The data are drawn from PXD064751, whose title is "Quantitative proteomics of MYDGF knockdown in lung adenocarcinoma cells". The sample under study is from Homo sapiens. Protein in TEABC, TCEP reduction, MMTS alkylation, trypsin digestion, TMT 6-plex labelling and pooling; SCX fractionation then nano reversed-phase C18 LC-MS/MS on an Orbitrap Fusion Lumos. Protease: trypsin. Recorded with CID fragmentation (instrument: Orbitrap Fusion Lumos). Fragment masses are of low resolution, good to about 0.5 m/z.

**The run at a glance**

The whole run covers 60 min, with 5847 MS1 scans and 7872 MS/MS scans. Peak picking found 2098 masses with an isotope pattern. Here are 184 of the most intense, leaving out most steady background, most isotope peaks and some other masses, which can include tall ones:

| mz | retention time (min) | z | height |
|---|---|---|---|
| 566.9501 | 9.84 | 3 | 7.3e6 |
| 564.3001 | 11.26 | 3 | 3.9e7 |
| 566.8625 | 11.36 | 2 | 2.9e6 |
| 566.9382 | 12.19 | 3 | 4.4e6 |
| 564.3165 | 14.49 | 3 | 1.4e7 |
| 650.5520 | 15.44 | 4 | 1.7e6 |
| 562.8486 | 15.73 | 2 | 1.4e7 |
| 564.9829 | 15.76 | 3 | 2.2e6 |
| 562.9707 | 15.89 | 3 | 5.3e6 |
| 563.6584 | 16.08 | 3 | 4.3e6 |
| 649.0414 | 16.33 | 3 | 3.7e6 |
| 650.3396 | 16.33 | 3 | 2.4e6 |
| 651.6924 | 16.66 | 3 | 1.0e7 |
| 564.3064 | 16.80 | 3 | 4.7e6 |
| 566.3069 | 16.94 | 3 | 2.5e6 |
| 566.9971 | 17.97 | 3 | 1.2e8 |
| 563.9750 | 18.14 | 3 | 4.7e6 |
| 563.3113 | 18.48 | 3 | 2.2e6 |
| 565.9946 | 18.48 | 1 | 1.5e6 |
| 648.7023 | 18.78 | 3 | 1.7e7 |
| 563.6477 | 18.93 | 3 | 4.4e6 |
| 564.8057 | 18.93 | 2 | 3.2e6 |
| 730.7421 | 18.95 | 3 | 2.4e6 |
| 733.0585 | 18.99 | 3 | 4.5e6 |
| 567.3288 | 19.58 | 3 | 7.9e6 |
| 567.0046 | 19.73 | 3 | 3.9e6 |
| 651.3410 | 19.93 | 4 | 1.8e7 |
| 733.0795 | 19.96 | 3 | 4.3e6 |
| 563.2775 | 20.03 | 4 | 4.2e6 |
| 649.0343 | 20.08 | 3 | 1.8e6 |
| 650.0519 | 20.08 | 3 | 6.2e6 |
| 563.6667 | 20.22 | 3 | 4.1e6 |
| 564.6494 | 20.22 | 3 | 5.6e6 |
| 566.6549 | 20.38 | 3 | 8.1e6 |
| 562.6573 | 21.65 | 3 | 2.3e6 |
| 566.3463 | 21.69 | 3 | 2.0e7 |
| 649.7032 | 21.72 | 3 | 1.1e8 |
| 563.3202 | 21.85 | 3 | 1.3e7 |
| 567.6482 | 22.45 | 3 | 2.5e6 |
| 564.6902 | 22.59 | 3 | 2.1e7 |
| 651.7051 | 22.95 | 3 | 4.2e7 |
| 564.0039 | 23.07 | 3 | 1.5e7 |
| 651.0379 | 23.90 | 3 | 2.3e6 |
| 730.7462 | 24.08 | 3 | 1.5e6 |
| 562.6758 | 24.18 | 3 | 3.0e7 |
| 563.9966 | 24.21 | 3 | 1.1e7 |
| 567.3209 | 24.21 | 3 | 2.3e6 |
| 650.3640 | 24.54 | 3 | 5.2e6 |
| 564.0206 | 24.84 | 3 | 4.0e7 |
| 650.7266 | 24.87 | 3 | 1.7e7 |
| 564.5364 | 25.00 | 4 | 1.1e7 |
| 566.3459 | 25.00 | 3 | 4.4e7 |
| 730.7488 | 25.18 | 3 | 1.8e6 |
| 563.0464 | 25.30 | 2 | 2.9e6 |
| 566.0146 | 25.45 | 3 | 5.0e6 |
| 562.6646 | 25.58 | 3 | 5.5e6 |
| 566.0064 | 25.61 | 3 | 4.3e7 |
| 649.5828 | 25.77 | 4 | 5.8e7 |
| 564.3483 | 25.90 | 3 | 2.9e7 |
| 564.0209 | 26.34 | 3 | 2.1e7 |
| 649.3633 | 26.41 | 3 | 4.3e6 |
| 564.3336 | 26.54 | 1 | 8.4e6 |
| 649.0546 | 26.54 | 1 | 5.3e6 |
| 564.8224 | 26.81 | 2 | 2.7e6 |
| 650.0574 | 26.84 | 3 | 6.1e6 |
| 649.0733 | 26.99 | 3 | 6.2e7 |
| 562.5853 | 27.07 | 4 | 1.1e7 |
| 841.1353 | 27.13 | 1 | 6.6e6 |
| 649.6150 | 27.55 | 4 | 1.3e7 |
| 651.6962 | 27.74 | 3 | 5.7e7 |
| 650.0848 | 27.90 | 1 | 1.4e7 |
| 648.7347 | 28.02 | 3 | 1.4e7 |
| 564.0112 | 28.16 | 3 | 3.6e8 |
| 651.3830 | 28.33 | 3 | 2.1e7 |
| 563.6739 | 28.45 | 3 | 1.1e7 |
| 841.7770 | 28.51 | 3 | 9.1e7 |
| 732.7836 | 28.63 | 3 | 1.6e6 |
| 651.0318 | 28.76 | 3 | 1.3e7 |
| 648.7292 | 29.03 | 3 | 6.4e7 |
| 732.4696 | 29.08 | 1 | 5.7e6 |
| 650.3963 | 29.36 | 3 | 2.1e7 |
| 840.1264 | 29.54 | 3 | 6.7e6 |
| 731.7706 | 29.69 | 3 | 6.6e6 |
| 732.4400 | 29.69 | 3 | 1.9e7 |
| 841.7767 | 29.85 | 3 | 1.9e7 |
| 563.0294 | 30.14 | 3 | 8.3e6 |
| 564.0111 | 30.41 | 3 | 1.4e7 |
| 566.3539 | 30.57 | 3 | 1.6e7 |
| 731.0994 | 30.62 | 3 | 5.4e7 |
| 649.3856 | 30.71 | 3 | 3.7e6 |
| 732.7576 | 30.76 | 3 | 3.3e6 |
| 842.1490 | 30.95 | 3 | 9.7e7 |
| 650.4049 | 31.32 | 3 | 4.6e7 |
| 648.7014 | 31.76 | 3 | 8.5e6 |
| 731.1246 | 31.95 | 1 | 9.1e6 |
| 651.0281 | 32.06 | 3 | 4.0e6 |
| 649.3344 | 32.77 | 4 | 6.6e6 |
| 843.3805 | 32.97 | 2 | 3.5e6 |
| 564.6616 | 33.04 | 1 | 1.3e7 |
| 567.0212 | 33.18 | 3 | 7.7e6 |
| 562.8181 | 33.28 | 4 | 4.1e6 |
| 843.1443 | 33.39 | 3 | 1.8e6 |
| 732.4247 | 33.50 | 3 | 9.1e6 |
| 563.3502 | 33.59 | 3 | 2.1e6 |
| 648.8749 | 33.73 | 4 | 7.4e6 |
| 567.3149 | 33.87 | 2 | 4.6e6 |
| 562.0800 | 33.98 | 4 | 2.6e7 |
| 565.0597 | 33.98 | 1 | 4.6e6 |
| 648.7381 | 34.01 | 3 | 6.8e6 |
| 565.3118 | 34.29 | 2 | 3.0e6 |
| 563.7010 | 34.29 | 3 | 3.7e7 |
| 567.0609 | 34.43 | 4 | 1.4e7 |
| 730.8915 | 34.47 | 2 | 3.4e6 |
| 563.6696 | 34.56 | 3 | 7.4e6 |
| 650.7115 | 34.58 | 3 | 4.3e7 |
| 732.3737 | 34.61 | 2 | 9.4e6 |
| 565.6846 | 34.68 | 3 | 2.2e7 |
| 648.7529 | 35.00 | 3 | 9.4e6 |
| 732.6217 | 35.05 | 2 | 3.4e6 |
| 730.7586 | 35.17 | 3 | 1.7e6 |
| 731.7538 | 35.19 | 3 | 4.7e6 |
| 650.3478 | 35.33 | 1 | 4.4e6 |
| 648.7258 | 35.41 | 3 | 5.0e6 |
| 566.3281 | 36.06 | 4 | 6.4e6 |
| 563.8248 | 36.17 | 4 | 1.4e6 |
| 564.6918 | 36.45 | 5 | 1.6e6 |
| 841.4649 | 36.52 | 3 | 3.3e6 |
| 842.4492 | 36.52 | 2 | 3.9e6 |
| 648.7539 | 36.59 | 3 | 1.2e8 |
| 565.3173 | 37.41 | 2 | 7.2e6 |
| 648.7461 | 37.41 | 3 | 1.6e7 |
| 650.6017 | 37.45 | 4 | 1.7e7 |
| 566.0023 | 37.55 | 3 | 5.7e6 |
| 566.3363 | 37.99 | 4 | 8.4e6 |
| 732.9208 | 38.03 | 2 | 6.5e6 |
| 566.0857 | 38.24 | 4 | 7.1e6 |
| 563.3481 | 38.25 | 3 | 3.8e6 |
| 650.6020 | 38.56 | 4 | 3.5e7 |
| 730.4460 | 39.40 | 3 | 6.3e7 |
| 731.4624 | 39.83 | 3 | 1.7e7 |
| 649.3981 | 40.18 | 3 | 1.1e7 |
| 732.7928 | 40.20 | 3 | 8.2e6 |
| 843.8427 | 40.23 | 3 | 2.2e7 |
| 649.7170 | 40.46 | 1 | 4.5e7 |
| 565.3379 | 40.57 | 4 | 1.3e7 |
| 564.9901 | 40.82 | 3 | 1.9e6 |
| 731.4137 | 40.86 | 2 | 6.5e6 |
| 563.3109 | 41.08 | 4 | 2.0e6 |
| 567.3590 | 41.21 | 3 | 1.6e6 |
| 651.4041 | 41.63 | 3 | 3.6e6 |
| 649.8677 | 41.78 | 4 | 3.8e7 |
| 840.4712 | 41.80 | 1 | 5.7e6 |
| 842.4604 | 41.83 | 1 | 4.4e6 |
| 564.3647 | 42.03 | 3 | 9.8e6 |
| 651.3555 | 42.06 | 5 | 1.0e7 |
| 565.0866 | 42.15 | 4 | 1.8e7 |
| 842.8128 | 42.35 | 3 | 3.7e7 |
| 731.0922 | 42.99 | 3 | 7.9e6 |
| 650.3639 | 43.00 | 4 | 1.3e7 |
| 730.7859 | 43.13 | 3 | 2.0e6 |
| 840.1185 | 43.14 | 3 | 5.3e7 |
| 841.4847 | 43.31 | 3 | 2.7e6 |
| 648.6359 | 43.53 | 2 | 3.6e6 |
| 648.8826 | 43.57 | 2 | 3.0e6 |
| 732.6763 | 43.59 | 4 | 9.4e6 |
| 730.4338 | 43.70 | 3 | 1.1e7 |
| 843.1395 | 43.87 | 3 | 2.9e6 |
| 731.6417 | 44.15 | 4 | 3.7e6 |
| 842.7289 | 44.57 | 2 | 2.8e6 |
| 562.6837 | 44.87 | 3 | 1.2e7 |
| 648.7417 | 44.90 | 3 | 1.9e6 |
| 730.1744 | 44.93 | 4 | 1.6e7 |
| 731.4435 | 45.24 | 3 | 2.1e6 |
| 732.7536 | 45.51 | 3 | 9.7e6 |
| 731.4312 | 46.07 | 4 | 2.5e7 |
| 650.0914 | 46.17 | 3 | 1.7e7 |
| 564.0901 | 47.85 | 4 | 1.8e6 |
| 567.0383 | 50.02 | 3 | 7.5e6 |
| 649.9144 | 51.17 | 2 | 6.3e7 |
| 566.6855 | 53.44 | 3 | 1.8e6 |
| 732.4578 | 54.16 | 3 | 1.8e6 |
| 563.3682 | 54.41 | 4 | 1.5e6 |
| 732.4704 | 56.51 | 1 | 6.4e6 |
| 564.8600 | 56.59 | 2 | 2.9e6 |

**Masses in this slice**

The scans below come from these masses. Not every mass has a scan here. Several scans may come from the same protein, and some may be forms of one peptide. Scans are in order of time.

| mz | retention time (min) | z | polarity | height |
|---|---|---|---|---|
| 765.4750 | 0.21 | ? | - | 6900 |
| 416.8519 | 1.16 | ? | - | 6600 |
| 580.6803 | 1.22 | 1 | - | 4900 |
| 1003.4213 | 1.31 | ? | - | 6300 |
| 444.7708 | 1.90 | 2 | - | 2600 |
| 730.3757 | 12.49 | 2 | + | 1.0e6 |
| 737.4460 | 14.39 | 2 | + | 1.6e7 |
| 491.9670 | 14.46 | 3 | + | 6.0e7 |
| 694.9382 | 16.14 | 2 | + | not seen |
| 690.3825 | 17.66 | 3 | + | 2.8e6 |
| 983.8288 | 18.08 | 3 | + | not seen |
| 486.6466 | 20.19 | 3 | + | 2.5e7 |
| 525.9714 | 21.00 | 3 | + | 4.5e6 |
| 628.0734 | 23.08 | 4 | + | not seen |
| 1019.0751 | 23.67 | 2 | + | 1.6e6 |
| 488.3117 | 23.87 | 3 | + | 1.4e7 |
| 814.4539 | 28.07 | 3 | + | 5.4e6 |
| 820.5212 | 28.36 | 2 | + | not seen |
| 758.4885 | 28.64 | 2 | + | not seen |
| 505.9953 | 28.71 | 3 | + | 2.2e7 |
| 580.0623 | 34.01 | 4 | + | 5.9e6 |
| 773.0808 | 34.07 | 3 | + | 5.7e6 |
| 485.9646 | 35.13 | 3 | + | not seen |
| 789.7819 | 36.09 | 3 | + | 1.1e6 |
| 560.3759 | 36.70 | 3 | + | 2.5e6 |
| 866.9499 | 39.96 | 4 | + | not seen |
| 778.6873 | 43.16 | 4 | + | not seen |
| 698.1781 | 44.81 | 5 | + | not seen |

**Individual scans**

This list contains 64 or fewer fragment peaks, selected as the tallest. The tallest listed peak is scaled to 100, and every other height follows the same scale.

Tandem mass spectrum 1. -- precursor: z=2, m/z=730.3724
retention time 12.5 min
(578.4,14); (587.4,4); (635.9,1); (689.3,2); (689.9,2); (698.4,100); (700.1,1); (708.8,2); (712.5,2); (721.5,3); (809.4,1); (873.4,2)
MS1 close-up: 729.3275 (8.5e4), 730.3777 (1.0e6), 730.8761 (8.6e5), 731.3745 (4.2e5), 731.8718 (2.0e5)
Best match: [+42.0106]-M[+15.9949]DFQHRPGGK[+229.1629]
Certainty: 90%
Peak labels: 587.4 (y4), 578.4 (y8²⁺), 721.5 (precursor-H2O²⁺)

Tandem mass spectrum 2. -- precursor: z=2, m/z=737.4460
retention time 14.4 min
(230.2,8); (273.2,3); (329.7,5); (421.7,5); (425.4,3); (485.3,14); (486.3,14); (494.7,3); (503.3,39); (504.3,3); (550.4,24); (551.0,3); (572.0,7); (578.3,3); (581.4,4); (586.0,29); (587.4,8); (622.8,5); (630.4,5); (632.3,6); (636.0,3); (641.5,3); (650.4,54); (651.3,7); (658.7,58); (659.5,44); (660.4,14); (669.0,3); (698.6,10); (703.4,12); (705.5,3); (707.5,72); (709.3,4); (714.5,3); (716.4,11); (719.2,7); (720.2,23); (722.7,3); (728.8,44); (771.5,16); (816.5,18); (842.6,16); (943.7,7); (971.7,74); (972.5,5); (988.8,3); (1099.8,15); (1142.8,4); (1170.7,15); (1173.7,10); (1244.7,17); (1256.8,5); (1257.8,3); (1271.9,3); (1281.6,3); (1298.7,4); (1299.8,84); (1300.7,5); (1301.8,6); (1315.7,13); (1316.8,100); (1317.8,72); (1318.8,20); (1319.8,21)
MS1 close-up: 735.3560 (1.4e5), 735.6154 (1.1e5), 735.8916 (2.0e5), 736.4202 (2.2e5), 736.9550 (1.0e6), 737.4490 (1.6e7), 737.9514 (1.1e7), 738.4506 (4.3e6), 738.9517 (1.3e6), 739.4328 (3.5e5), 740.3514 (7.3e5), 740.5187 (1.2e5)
Best match: [+229.1629]-AK[+229.1629]LAEQAER
Certainty: 99%
Peak labels: 503.3 (y4), 632.3 (y5 +E), 703.4 (y6 +A), 816.5 (y7 +L), 1173.7 (y8 +K[+229.1629]), 587.4 (y8²⁺), 771.5 (b3 +[+229.1629]-AK[+229.1629]L), 842.6 (b4 +A), 971.7 (b5 +E), 1099.8 (b6 +Q), 550.4 (b6²⁺), 1170.7 (b7 +A), 586.0 (b7²⁺), 1299.8 (b8 +E), 650.4 (b8²⁺), 485.3 (y4-H2O), 641.5 (b2-NH3), 273.2 (a1), 630.4 (a2), 943.7 (a5), 1142.8 (a7), 1271.9 (a8), 728.8 (precursor-H2O²⁺), 504.3 (y4 M+1), 972.5 (b5 M+1), 1300.7 (b8 M+1)

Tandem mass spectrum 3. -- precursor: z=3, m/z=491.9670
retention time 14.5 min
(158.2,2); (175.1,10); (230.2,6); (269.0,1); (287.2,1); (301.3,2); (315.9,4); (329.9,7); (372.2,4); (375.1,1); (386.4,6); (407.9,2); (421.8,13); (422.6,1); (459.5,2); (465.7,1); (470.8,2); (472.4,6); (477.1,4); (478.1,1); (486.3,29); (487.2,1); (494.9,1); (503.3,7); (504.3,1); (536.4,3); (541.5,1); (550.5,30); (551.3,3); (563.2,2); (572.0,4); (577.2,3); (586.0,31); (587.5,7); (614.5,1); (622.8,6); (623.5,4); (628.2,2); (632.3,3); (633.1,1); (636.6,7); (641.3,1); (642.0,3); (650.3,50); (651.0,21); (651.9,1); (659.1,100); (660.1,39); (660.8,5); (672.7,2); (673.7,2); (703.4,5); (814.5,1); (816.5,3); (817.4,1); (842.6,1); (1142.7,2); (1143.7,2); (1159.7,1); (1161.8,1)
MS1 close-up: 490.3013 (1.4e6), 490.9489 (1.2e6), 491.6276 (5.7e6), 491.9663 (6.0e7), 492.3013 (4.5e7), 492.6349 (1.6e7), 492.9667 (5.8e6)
The same neutral mass as scan 2, in a different charge state and at about the same time. Shared peaks include scan 2's b6²⁺, b7²⁺, b8²⁺, y4, y5, y6, y7 and y8²⁺.
Best match: [+229.1629]-AK[+229.1629]LAEQAER
Certainty: 99%
Peak labels: 175.1 (y1 +R), 503.3 (y4 +QAE), 632.3 (y5 +E), 703.4 (y6 +A), 816.5 (y7 +L), 587.5 (y8²⁺ +K[+229.1629]), 329.9 (b2²⁺ +[+229.1629]-AK[+229.1629]), 421.8 (b4²⁺ +LA), 550.5 (b6²⁺ +EQ), 586.0 (b7²⁺ +A), 650.3 (b8²⁺ +E), 504.3 (y4 M+1), 633.1 (y5 M+1), 817.4 (y7 M+1)

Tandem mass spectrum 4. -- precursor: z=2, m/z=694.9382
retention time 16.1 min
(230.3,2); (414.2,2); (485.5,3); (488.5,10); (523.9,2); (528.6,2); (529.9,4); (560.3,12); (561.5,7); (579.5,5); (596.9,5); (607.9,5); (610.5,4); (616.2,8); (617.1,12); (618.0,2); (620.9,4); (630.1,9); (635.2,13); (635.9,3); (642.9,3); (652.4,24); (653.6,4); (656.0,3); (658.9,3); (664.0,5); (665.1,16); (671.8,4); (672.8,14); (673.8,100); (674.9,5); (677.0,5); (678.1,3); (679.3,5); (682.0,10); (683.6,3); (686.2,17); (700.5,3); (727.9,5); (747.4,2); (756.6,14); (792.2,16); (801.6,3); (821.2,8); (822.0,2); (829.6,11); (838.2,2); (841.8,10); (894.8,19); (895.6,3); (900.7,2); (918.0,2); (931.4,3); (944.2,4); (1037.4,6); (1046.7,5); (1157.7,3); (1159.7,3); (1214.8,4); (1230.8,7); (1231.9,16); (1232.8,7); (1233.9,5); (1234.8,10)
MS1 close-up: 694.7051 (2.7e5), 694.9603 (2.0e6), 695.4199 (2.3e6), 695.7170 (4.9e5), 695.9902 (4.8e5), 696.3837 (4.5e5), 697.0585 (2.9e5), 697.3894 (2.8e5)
Best match: [+229.1629]-LK[+229.1629]EAGTVGR
Certainty: 99%
Peak labels: 560.3 (y6), 1046.7 (y8 +K[+229.1629]E), 523.9 (y8²⁺), 700.5 (b2 +[+229.1629]-LK[+229.1629]), 829.6 (b3 +E), 900.7 (b4 +A), 1157.7 (b7 +GTV), 1214.8 (b8 +G), 414.2 (y4-H2O), 683.6 (b2-NH3), 801.6 (a3), 686.2 (precursor-H2O²⁺)

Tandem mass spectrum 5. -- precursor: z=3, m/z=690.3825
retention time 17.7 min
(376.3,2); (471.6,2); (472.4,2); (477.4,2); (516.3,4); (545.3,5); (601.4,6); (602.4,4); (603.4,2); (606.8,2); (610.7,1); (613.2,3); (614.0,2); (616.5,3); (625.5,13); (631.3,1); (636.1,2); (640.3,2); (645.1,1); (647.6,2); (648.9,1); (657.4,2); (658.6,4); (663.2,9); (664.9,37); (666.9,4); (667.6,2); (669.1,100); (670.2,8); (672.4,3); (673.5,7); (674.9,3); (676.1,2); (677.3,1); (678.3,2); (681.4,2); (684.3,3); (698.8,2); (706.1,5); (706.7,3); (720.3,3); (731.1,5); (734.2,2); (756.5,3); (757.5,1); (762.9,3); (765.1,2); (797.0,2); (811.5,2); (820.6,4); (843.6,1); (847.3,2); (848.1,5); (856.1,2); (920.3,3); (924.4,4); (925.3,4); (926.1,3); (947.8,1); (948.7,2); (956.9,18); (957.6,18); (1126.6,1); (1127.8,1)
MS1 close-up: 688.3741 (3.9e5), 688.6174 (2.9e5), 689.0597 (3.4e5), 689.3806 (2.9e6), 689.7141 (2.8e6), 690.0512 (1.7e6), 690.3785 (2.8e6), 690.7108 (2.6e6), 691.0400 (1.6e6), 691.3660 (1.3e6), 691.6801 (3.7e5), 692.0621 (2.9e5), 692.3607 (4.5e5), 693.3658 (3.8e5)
Best match: [+229.1629]-AEDK[+229.1629]EW[+31.9898]M[+15.9949]PVTK[+229.1629]
Certainty: 25%
Not ruled out: something unlisted - 75%
Peak labels: 673.5 (y4), 762.9 (y8²⁺), 545.3 (b3 +[+229.1629]-AED), 516.3 (b5²⁺ +K[+229.1629]E), 625.5 (b6²⁺ +W[+31.9898])

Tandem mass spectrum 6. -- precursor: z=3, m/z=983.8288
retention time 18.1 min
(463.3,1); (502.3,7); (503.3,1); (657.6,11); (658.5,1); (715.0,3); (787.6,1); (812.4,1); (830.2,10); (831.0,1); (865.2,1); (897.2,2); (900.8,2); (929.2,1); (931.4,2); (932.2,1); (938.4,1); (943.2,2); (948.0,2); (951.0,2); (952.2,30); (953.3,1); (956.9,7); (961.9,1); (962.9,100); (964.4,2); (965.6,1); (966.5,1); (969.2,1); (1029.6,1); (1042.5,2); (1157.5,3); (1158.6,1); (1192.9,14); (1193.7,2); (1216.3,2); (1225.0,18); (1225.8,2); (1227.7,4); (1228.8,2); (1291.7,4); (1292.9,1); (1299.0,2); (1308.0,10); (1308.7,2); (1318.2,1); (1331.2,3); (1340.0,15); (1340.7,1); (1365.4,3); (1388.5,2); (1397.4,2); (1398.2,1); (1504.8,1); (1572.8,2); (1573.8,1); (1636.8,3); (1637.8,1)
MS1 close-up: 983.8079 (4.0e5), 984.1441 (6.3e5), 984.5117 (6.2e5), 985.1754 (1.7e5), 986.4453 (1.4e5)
Best match: [+229.1629]-LK[+229.1629]AEEM[+15.9949]DTEDRPEASGVDTEPR
Certainty: 90%
Peak labels: 502.3 (y4), 931.4 (y9), 1157.5 (y11 +PE), 657.6 (y12²⁺ +R), 715.0 (y13²⁺ +D), 830.2 (y15²⁺ +TE), 1291.7 (b7), 1636.8 (b10 +TED), 897.2 (b11²⁺ +R), 1225.0 (b18²⁺), 1340.0 (b20²⁺ +TE), 952.2 (y17-H2O²⁺), 503.3 (y4 M+1), 932.2 (y9 M+1), 1158.6 (y11 M+1), 1292.9 (b7 M+1), 1637.8 (b10 M+1)

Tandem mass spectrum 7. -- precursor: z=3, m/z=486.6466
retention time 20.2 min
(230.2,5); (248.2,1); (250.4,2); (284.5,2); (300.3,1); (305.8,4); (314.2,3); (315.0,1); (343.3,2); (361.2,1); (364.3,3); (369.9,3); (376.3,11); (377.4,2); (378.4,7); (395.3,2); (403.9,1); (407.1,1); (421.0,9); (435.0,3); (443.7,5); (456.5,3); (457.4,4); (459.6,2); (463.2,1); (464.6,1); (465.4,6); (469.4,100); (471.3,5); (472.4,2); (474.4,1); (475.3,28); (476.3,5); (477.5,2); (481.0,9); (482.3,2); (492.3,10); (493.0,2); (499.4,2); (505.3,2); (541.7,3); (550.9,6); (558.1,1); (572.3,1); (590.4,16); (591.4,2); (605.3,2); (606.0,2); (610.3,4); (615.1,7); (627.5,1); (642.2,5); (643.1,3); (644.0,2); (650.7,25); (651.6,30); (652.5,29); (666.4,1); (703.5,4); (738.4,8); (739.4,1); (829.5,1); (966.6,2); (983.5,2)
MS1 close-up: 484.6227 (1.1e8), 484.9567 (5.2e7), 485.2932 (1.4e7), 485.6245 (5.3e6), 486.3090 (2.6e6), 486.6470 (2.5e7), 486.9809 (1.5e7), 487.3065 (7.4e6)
Best match: [+229.1629]-LRQQIDVK[+229.1629]
Certainty: 99%
Peak labels: 376.3 (y1 +K[+229.1629]), 475.3 (y2 +V), 590.4 (y3 +D), 703.5 (y4 +I), 250.4 (b2²⁺ +[+229.1629]-LR), 314.2 (b3²⁺ +Q), 378.4 (b4²⁺ +Q), 435.0 (b5²⁺ +I), 983.5 (b6 +D), 492.3 (b6²⁺), 457.4 (y2-H2O), 610.3 (b3-NH3), 738.4 (b4-NH3), 377.4 (y1 M+1), 476.3 (y2 M+1), 591.4 (y3 M+1), 739.4 (b4-NH3 M+1)

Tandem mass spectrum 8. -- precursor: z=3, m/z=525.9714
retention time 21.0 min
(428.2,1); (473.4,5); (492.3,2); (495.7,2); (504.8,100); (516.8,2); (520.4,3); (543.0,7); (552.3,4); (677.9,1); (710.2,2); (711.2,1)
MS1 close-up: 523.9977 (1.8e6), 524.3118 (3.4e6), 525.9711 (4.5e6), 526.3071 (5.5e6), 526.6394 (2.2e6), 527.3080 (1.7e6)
Best match: [+229.1629]-M[+15.9949]DNLLRDPK[+229.1629]
Certainty: 90%
Peak labels: 473.4 (y2 +PK[+229.1629]), 543.0 (y7²⁺), 552.3 (b7²⁺)

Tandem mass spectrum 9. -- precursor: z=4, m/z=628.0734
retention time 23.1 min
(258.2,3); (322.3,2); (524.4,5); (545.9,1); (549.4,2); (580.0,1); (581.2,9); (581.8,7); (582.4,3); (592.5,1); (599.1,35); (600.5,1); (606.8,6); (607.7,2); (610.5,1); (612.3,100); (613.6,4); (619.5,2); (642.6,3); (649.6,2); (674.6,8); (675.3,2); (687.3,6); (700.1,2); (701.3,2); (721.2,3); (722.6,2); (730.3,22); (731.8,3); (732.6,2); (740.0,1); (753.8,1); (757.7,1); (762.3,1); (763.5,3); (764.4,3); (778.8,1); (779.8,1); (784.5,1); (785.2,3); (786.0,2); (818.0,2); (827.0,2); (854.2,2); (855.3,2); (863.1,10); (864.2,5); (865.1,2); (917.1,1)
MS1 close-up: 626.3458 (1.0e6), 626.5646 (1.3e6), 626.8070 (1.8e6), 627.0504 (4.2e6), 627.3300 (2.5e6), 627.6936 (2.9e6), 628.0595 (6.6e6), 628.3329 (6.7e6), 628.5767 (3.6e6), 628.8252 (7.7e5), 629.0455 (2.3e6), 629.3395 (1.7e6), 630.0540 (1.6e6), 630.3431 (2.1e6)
Best match: [+229.1629]-DK[+229.1629]TEDDADREAQLLEM[+15.9949]R
Certainty: 99%
Peak labels: 581.2 (y9²⁺), 731.8 (y12²⁺ +DAD), 854.2 (y14²⁺ +ED), 524.4 (b5²⁺), 730.3 (b15³⁺)

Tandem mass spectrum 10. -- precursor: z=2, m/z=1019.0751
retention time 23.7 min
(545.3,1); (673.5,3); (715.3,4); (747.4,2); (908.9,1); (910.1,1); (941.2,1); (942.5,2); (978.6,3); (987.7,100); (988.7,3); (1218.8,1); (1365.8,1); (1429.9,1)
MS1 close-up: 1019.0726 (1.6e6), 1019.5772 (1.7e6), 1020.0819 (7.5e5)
Best match: [+229.1629]-AEDK[+229.1629]EWM[+15.9949]PVTK[+229.1629]
Certainty: 60%
Not ruled out: something unlisted - 40%
Peak labels: 673.5 (y4), 747.4 (y8²⁺), 545.3 (b3 +[+229.1629]-AED)

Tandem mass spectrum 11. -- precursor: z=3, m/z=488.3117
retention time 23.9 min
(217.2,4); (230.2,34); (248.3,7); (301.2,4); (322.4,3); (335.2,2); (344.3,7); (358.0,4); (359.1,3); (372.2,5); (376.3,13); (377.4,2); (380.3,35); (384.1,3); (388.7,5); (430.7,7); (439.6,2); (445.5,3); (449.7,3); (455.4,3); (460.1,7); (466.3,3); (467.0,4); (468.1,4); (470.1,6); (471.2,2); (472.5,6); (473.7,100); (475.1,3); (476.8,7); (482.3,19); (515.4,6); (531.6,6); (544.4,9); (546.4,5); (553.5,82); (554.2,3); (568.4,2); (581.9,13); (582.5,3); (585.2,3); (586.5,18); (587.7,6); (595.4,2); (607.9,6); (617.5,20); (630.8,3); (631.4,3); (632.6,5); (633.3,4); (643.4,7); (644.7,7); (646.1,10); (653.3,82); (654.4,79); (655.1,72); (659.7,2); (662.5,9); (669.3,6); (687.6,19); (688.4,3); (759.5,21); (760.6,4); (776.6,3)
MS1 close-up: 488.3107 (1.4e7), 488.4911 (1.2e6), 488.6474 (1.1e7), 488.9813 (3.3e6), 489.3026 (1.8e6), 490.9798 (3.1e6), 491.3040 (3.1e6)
Best match: [+229.1629]-AATITPFRK[+229.1629]
Certainty: 99%
Peak labels: 376.3 (y1 +K[+229.1629]), 776.6 (y4 +PFR), 581.9 (y8²⁺), 586.5 (b4), 687.6 (b5 +T), 544.4 (b8²⁺ +PFR), 662.5 (y3-NH3), 759.5 (y4-NH3), 377.4 (y1 M+1), 587.7 (b4 M+1), 688.4 (b5 M+1), 760.6 (y4-NH3 M+1)

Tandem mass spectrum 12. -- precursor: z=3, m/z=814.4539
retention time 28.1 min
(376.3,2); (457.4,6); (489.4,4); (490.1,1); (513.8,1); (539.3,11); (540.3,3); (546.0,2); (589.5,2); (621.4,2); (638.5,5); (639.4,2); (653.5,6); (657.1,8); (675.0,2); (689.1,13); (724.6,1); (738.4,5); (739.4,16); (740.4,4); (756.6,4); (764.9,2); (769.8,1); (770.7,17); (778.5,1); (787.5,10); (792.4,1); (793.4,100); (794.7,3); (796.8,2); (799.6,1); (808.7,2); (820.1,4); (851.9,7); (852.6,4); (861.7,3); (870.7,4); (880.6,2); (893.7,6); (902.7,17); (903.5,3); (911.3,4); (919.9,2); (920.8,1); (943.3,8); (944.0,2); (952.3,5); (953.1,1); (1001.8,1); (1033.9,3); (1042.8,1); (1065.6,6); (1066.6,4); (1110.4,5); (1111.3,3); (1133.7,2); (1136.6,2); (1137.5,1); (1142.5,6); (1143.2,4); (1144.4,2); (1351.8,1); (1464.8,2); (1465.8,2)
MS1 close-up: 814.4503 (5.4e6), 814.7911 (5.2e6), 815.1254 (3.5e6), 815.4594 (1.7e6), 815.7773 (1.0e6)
Best match: [+229.1629]-QM[+15.9949]K[+229.1629]DISQAYYTVYK[+229.1629]
Certainty: 99%
Peak labels: 376.3 (y1 +K[+229.1629]), 539.3 (y2 +Y), 638.5 (y3 +V), 739.4 (y4 +T), 1065.6 (y6 +YY), 1136.6 (y7 +A), 1464.8 (y10 +ISQ), 489.4 (b4²⁺), 653.5 (b7²⁺ +ISQ), 689.1 (b8²⁺ +A), 770.7 (b9²⁺ +Y), 851.9 (b10²⁺ +Y), 902.7 (b11²⁺ +T), 952.3 (b12²⁺ +V), 943.3 (b12-H2O²⁺), 540.3 (y2 M+1), 639.4 (y3 M+1), 740.4 (y4 M+1), 1066.6 (y6 M+1), 1137.5 (y7 M+1), 1465.8 (y10 M+1)

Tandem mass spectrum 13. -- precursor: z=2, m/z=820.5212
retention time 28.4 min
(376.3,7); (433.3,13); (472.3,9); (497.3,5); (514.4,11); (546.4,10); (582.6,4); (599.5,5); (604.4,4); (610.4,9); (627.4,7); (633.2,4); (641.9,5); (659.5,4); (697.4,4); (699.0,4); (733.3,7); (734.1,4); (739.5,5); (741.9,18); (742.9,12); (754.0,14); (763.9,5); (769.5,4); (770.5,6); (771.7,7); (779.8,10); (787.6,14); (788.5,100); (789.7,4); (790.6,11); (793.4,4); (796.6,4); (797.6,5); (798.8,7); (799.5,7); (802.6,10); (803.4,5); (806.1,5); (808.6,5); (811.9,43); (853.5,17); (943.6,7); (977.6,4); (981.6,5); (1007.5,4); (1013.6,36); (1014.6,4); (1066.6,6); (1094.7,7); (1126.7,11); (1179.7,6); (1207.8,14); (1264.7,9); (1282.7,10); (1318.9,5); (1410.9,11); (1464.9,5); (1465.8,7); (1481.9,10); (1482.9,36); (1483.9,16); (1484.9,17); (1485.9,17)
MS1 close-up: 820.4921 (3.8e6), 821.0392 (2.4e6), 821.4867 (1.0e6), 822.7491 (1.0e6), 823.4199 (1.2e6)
Best match: [+229.1629]-AGRIPEQILGK[+229.1629]
Certainty: 99%
Peak labels: 376.3 (y1 +K[+229.1629]), 433.3 (y2 +G), 546.4 (y3 +L), 659.5 (y4 +I), 787.6 (y5 +Q), 1013.6 (y7 +PE), 1126.7 (y8 +I), 1282.7 (y9 +R), 641.9 (y9²⁺), 514.4 (b3 +[+229.1629]-AGR), 627.4 (b4 +I), 853.5 (b6 +PE), 981.6 (b7 +Q), 1094.7 (b8 +I), 1207.8 (b9 +L), 1264.7 (b10 +G), 769.5 (y5-H2O), 770.5 (y5-NH3), 497.3 (b3-NH3), 610.4 (b4-NH3), 599.5 (a4), 1179.7 (a9), 811.9 (precursor-H2O²⁺), 1014.6 (y7 M+1)

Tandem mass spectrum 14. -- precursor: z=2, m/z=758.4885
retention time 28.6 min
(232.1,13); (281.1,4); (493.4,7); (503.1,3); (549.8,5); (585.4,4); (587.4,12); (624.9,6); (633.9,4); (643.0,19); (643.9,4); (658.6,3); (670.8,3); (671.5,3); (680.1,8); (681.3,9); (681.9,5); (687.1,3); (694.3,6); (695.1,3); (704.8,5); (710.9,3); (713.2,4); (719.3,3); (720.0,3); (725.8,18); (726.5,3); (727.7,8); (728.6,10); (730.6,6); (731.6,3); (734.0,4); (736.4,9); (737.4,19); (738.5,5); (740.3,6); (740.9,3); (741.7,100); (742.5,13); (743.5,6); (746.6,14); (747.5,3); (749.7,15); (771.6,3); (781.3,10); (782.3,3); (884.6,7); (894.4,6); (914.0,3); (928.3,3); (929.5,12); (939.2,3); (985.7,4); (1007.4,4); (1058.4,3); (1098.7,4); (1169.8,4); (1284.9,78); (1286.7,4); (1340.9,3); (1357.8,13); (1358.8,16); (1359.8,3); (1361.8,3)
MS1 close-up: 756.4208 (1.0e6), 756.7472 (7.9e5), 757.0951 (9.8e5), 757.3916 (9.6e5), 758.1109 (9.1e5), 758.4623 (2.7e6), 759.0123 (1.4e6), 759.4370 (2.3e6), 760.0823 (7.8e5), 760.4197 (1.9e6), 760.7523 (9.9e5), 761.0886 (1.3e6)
Best match: [+229.1629]-K[+229.1629]ALLTLADGR
Certainty: 99%
Peak labels: 232.1 (y2 +GR), 929.5 (y9), 587.4 (b1 +[+229.1629]-K[+229.1629]), 771.6 (b3 +AL), 884.6 (b4 +L), 985.7 (b5 +T), 1098.7 (b6 +L), 1169.8 (b7 +A), 1284.9 (b8 +D), 643.0 (b8²⁺), 749.7 (precursor-H2O²⁺)

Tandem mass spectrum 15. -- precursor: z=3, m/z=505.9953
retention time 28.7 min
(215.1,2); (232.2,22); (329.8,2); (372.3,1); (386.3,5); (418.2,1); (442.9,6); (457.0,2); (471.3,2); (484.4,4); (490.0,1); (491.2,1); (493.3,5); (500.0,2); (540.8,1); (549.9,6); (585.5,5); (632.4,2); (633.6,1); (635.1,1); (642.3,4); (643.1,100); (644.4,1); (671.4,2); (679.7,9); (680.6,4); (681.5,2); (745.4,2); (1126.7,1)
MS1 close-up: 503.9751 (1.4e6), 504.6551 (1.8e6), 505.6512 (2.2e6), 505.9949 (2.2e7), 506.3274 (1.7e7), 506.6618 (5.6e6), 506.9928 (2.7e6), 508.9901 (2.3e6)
Best match: [+229.1629]-K[+229.1629]ALLTLADGR
Certainty: 99%
Peak labels: 232.2 (y2 +GR), 632.4 (y6), 745.4 (y7 +L), 386.3 (b3²⁺ +[+229.1629]-K[+229.1629]AL), 442.9 (b4²⁺ +L), 493.3 (b5²⁺ +T), 549.9 (b6²⁺ +L), 585.5 (b7²⁺ +A), 643.1 (b8²⁺ +D), 215.1 (y2-NH3), 484.4 (b5-H2O²⁺)

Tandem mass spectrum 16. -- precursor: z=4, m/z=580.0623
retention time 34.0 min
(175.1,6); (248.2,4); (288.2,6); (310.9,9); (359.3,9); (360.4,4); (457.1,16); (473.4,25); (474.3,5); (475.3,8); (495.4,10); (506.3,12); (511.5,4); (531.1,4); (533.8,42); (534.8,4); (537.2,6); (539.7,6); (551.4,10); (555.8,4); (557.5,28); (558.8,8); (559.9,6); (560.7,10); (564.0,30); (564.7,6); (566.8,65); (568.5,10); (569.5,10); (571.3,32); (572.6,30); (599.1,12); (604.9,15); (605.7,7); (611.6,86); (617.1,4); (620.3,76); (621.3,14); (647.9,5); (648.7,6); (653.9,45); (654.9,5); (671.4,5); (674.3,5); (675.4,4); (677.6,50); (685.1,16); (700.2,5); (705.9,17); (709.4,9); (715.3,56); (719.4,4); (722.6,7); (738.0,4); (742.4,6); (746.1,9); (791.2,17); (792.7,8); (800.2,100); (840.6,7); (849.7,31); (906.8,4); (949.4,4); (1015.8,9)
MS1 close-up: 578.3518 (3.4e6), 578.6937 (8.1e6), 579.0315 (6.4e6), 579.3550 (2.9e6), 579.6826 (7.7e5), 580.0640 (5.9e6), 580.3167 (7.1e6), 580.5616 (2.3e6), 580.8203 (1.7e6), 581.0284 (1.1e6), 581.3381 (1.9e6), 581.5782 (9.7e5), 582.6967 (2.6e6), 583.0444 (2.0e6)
Best match: [+229.1629]-IHLRDYVIEDDVNM[+15.9949]AIR
Certainty: 99%
Peak labels: 175.1 (y1 +R), 288.2 (y2 +I), 359.3 (y3 +A), 506.3 (y4 +M[+15.9949]), 620.3 (y5 +N), 310.9 (y5²⁺), 719.4 (y6 +V), 949.4 (y8 +DD), 475.3 (y8²⁺), 539.7 (y9²⁺ +E), 564.0 (b7²⁺), 685.1 (b9²⁺ +IE), 457.1 (b9³⁺), 742.4 (b10²⁺ +D), 495.4 (b10³⁺), 800.2 (b11²⁺ +D), 533.8 (b11³⁺), 849.7 (b12²⁺ +V), 566.8 (b12³⁺), 906.8 (b13²⁺ +N), 604.9 (b13³⁺), 653.9 (b14³⁺ +M[+15.9949]), 1015.8 (b15²⁺ +A), 677.6 (b15³⁺), 715.3 (b16³⁺ +I), 611.6 (b8-H2O²⁺), 791.2 (b11-H2O²⁺), 621.3 (y5 M+1)

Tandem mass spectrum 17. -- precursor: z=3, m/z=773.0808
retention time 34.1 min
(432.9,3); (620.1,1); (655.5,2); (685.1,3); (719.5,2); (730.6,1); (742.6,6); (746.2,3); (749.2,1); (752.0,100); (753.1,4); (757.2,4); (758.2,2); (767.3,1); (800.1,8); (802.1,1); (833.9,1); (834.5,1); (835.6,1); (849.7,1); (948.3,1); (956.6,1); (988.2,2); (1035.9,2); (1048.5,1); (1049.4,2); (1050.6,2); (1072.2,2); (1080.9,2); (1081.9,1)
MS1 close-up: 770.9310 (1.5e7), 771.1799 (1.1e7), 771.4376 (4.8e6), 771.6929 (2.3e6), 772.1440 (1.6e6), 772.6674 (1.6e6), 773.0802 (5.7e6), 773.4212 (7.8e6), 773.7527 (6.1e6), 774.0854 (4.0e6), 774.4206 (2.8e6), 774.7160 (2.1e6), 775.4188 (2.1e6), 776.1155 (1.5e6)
The same neutral mass as scan 16, at another charge and at about the same time. Shared peaks include scan 16's b9²⁺, b10²⁺, b11²⁺ and y6.
Best match: [+229.1629]-IHLRDYVIEDDVNM[+15.9949]AIR
Certainty: 90%
Peak labels: 719.5 (y6), 432.9 (b5²⁺), 685.1 (b9²⁺), 742.6 (b10²⁺ +D), 800.1 (b11²⁺ +D)

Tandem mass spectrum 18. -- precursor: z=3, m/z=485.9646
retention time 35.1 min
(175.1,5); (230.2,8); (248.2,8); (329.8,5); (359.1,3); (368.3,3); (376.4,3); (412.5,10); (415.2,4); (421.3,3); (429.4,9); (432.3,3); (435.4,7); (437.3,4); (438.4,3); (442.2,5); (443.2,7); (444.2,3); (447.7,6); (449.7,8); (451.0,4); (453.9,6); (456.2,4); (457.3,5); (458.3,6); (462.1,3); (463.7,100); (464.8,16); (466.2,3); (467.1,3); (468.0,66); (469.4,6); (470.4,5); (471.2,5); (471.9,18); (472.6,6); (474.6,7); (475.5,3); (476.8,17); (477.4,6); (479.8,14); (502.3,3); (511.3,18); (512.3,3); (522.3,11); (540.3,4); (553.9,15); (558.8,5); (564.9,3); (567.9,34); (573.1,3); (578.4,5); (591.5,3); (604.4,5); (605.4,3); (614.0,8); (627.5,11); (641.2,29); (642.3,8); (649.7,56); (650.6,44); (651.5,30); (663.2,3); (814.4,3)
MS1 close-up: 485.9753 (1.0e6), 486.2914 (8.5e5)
Best match: [+229.1629]-AK[+229.1629]FESLFR
Certainty: 99%
Peak labels: 175.1 (y1 +R), 435.4 (y3 +LF), 522.3 (y4 +S), 578.4 (y7²⁺ +K[+229.1629]FE), 468.0 (b4²⁺), 511.3 (b5²⁺ +S), 567.9 (b6²⁺ +L)

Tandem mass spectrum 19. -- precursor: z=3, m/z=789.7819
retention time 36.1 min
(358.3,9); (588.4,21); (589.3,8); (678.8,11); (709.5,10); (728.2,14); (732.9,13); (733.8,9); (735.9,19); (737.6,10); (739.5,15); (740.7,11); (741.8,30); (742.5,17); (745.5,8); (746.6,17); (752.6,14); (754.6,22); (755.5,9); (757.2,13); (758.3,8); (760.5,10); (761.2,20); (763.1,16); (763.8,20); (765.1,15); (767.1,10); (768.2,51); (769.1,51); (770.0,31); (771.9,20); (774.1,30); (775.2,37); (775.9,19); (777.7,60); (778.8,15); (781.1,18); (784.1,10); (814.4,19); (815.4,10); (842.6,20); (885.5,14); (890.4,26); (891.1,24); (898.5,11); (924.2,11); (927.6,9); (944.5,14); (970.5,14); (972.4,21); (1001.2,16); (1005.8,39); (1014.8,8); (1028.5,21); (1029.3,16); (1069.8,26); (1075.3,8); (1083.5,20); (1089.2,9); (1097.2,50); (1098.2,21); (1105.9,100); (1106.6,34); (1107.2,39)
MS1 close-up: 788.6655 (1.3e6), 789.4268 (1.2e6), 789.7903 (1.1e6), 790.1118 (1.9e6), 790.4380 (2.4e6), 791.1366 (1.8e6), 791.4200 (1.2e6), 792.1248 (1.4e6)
Best match: [+229.1629]-QYYTLLNK[+229.1629]APEYLHR
Certainty: 99%
Peak labels: 588.4 (y4), 814.4 (y6 +PE), 885.5 (y7 +A), 678.8 (y9²⁺ +NK[+229.1629]), 842.6 (y12²⁺ +TLL), 924.2 (y13²⁺ +Y), 1005.8 (y14²⁺ +Y), 358.3 (b1 +[+229.1629]-Q), 898.5 (b5), 741.8 (b8²⁺ +LNK[+229.1629]), 777.7 (b9²⁺ +A), 972.4 (b12²⁺ +PEY), 1028.5 (b13²⁺ +L), 1097.2 (b14²⁺ +H), 784.1 (precursor-H2O³⁺), 589.3 (y4 M+1), 815.4 (y6 M+1)

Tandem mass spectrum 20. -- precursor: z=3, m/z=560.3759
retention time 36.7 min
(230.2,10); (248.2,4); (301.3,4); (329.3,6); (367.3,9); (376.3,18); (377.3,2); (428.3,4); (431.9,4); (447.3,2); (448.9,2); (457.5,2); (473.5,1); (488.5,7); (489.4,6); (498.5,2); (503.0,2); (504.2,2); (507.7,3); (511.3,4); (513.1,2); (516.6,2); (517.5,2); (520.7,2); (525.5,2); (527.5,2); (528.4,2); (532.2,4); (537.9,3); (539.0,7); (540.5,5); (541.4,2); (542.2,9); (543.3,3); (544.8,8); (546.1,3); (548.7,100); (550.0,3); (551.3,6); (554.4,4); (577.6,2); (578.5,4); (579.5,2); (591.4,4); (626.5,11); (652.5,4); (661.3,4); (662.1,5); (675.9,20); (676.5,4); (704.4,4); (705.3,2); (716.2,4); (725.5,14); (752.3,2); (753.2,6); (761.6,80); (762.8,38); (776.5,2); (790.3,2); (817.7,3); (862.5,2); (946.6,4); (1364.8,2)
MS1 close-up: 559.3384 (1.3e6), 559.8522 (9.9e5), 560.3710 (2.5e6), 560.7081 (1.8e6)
Best match: [+229.1629]-VVYILEK[+229.1629]K[+229.1629]
Certainty: 99%
Peak labels: 376.3 (y1 +K[+229.1629]), 367.3 (y2²⁺ +K[+229.1629]), 431.9 (y3²⁺ +E), 488.5 (y4²⁺ +L), 544.8 (y5²⁺ +I), 626.5 (y6²⁺ +Y), 675.9 (y7²⁺ +V), 329.3 (b1 +[+229.1629]-V), 428.3 (b2 +V), 591.4 (b3 +Y), 704.4 (b4 +I), 817.7 (b5 +L), 946.6 (b6 +E), 652.5 (b7²⁺ +K[+229.1629]), 301.3 (a1), 377.3 (y1 M+1), 705.3 (b4 M+1)

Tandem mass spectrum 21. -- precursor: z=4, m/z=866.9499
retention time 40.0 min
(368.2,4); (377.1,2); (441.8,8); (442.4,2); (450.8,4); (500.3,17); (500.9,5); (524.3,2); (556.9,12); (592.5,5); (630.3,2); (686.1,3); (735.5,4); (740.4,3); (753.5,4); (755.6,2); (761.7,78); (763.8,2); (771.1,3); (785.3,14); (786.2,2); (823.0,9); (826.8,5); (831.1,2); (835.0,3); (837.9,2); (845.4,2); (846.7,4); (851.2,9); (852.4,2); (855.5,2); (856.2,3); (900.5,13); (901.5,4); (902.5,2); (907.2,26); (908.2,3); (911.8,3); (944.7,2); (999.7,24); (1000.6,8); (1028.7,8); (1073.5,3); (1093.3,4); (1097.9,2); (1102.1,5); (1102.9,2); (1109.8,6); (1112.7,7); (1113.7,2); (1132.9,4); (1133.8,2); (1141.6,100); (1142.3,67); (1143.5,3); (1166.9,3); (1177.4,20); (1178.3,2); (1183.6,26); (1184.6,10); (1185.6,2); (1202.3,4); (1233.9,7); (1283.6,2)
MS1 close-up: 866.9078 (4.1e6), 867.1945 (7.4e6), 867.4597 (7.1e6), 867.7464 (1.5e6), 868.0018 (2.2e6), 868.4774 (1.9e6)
Best match: [+229.1629]-FM[+15.9949]QTFVLAPEGSVPNK[+229.1629]FYVHNDM[+15.9949]FR
Certainty: 99%
Peak labels: 907.2 (y12²⁺), 1028.7 (y15²⁺ +GSV), 1093.3 (y16²⁺ +E), 1141.6 (y17²⁺ +P), 761.7 (y17³⁺), 1177.4 (y18²⁺ +A), 785.3 (y18³⁺), 1233.9 (y19²⁺ +L), 823.0 (y19³⁺), 524.3 (b2 +[+229.1629]-FM[+15.9949]), 753.5 (b4 +QT), 900.5 (b5 +F), 999.7 (b6 +V), 500.3 (b6²⁺), 1112.7 (b7 +L), 556.9 (b7²⁺), 1183.6 (b8 +A), 735.5 (b4-H2O), 901.5 (b5 M+1), 1000.6 (b6 M+1), 1113.7 (b7 M+1)

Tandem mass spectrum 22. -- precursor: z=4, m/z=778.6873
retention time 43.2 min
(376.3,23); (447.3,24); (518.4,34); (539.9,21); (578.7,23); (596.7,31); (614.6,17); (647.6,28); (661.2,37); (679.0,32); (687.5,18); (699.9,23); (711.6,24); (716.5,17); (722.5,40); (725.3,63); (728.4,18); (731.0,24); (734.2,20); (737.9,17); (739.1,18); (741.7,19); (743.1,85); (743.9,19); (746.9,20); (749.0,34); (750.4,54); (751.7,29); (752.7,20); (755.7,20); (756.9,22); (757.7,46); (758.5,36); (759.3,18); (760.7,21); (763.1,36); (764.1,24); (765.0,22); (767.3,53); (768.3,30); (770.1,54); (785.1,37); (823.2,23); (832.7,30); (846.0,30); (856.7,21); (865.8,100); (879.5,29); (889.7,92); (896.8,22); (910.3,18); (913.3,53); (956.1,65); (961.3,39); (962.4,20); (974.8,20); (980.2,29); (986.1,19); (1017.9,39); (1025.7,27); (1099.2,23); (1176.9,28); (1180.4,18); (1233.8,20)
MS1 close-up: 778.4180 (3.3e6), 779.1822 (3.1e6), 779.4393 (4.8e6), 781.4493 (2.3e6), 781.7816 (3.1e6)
Best match: [+229.1629]-HLQLQTQLEQLQEETFRLEAAK[+229.1629]
Certainty: 99%
Peak labels: 376.3 (y1 +K[+229.1629]), 447.3 (y2 +A), 518.4 (y3 +A), 760.7 (y5 +LE), 832.7 (y12²⁺), 896.8 (y13²⁺ +Q), 961.3 (y14²⁺ +E), 1017.9 (y15²⁺ +L), 679.0 (y15³⁺), 539.9 (b7²⁺), 596.7 (b8²⁺ +L), 661.2 (b9²⁺ +E), 846.0 (b12²⁺ +QLQ), 910.3 (b13²⁺ +E), 974.8 (b14²⁺ +E), 1176.9 (b17²⁺ +TFR), 785.1 (b17³⁺), 865.8 (b19³⁺ +LE), 647.6 (y4 or y9²⁺)

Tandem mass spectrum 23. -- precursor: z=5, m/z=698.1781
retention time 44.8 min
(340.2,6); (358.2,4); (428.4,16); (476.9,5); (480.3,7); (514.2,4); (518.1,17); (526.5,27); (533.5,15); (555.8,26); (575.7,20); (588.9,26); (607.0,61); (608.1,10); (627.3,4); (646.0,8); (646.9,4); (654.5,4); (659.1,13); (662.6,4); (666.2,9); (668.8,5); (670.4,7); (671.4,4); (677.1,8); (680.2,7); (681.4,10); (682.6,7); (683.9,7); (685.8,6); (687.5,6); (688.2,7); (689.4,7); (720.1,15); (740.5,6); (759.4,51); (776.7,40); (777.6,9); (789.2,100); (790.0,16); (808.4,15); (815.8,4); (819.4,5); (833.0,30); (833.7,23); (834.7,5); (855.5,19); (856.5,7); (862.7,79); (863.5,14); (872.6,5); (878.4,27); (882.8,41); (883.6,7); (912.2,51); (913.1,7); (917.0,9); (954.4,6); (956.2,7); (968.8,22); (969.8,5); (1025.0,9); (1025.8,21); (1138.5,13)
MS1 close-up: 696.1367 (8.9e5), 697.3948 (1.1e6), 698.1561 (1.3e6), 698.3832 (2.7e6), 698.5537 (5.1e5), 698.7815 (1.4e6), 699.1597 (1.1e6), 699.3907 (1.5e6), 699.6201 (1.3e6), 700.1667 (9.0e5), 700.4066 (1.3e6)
Best match: [+229.1629]-HFLLDPLM[+15.9949]PELLVFPAQTDLHEHPLYR
Certainty: 99%
Peak labels: 789.2 (y13²⁺), 526.5 (y13³⁺), 862.7 (y14²⁺ +F), 912.2 (y15²⁺ +V), 968.8 (y16²⁺ +L), 1025.0 (y17²⁺ +L), 1138.5 (y19²⁺ +PE), 759.4 (y19³⁺), 808.4 (y20³⁺ +M[+15.9949]), 878.4 (y22³⁺ +PL), 514.2 (b2 +[+229.1629]-HF), 627.3 (b3 +L), 855.5 (b5 +LD), 428.4 (b5²⁺), 533.5 (b7²⁺ +PL), 607.0 (b8²⁺ +M[+15.9949]), 720.1 (b10²⁺ +PE), 776.7 (b11²⁺ +L), 833.0 (b12²⁺ +L), 882.8 (b13²⁺ +V), 956.2 (b14²⁺ +F), 856.5 (b5 M+1)

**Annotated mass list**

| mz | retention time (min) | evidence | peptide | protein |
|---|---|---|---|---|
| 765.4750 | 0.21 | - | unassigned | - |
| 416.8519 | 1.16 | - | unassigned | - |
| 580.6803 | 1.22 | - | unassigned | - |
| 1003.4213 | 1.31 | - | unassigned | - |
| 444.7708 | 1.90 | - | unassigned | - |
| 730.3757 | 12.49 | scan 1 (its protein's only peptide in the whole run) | [+42.0106]-M[+15.9949]DFQHRPGGK[+229.1629] | SF3A2 (rests on one peptide) |
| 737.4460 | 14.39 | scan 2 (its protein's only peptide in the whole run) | [+229.1629]-AK[+229.1629]LAEQAER | YWHAE (or a close relative) (rests on one peptide) |
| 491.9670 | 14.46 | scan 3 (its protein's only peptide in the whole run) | [+229.1629]-AK[+229.1629]LAEQAER | YWHAE (or a close relative) (rests on one peptide) |
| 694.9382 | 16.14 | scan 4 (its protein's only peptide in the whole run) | [+229.1629]-LK[+229.1629]EAGTVGR | FN3KRP (rests on one peptide) |
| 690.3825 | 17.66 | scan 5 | [+229.1629]-AEDK[+229.1629]EW[+31.9898]M[+15.9949]PVTK[+229.1629] (only a guess) | RPS2, if the peptide is right |
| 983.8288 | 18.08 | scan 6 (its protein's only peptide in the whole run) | [+229.1629]-LK[+229.1629]AEEM[+15.9949]DTEDRPEASGVDTEPR | EHBP1L1 (rests on one peptide) |
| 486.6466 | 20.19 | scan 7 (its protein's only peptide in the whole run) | [+229.1629]-LRQQIDVK[+229.1629] | HBS1L (rests on one peptide) |
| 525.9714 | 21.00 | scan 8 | [+229.1629]-M[+15.9949]DNLLRDPK[+229.1629] | ROCK1 |
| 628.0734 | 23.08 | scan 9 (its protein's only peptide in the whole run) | [+229.1629]-DK[+229.1629]TEDDADREAQLLEM[+15.9949]R | KIF13B (rests on one peptide) |
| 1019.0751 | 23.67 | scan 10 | [+229.1629]-AEDK[+229.1629]EWM[+15.9949]PVTK[+229.1629] (uncertain) | RPS2, if the peptide is right |
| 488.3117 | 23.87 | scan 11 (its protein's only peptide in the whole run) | [+229.1629]-AATITPFRK[+229.1629] | NNT (rests on one peptide) |
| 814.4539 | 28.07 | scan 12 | [+229.1629]-QM[+15.9949]K[+229.1629]DISQAYYTVYK[+229.1629] | ANXA3 |
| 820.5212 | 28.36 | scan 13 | [+229.1629]-AGRIPEQILGK[+229.1629] | MAP2K1 |
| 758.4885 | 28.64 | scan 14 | [+229.1629]-K[+229.1629]ALLTLADGR | ANXA3 |
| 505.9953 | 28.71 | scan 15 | [+229.1629]-K[+229.1629]ALLTLADGR | ANXA3 |
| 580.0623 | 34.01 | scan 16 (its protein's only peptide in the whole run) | [+229.1629]-IHLRDYVIEDDVNM[+15.9949]AIR | MCM2 (rests on one peptide) |
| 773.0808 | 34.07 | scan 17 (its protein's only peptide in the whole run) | [+229.1629]-IHLRDYVIEDDVNM[+15.9949]AIR | MCM2 (rests on one peptide) |
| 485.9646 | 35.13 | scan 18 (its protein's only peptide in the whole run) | [+229.1629]-AK[+229.1629]FESLFR | RCAN1 (rests on one peptide) |
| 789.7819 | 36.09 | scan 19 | [+229.1629]-QYYTLLNK[+229.1629]APEYLHR | G3BP2 |
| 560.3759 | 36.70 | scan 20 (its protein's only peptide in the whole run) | [+229.1629]-VVYILEK[+229.1629]K[+229.1629] | DIS3L2 (rests on one peptide) |
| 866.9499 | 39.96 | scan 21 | [+229.1629]-FM[+15.9949]QTFVLAPEGSVPNK[+229.1629]FYVHNDM[+15.9949]FR | G3BP2 |
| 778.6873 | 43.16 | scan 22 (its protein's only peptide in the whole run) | [+229.1629]-HLQLQTQLEQLQEETFRLEAAK[+229.1629] | HOOK3 (rests on one peptide) |
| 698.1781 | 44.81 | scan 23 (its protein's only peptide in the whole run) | [+229.1629]-HFLLDPLM[+15.9949]PELLVFPAQTDLHEHPLYR | NSUN5 (rests on one peptide) |

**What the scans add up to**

- Scans 12, 14 and 15: 2 peptides of Annexin A3 (ANXA3, P12429). These scans cover residues 124-137 and 154-163 of its 323 residues.
- Scans 19 and 21: 2 peptides of Ras GTPase-activating protein-binding protein 2 (G3BP2, Q9UN86). These scans cover residues 18-32 and 108-132 of its 482 residues.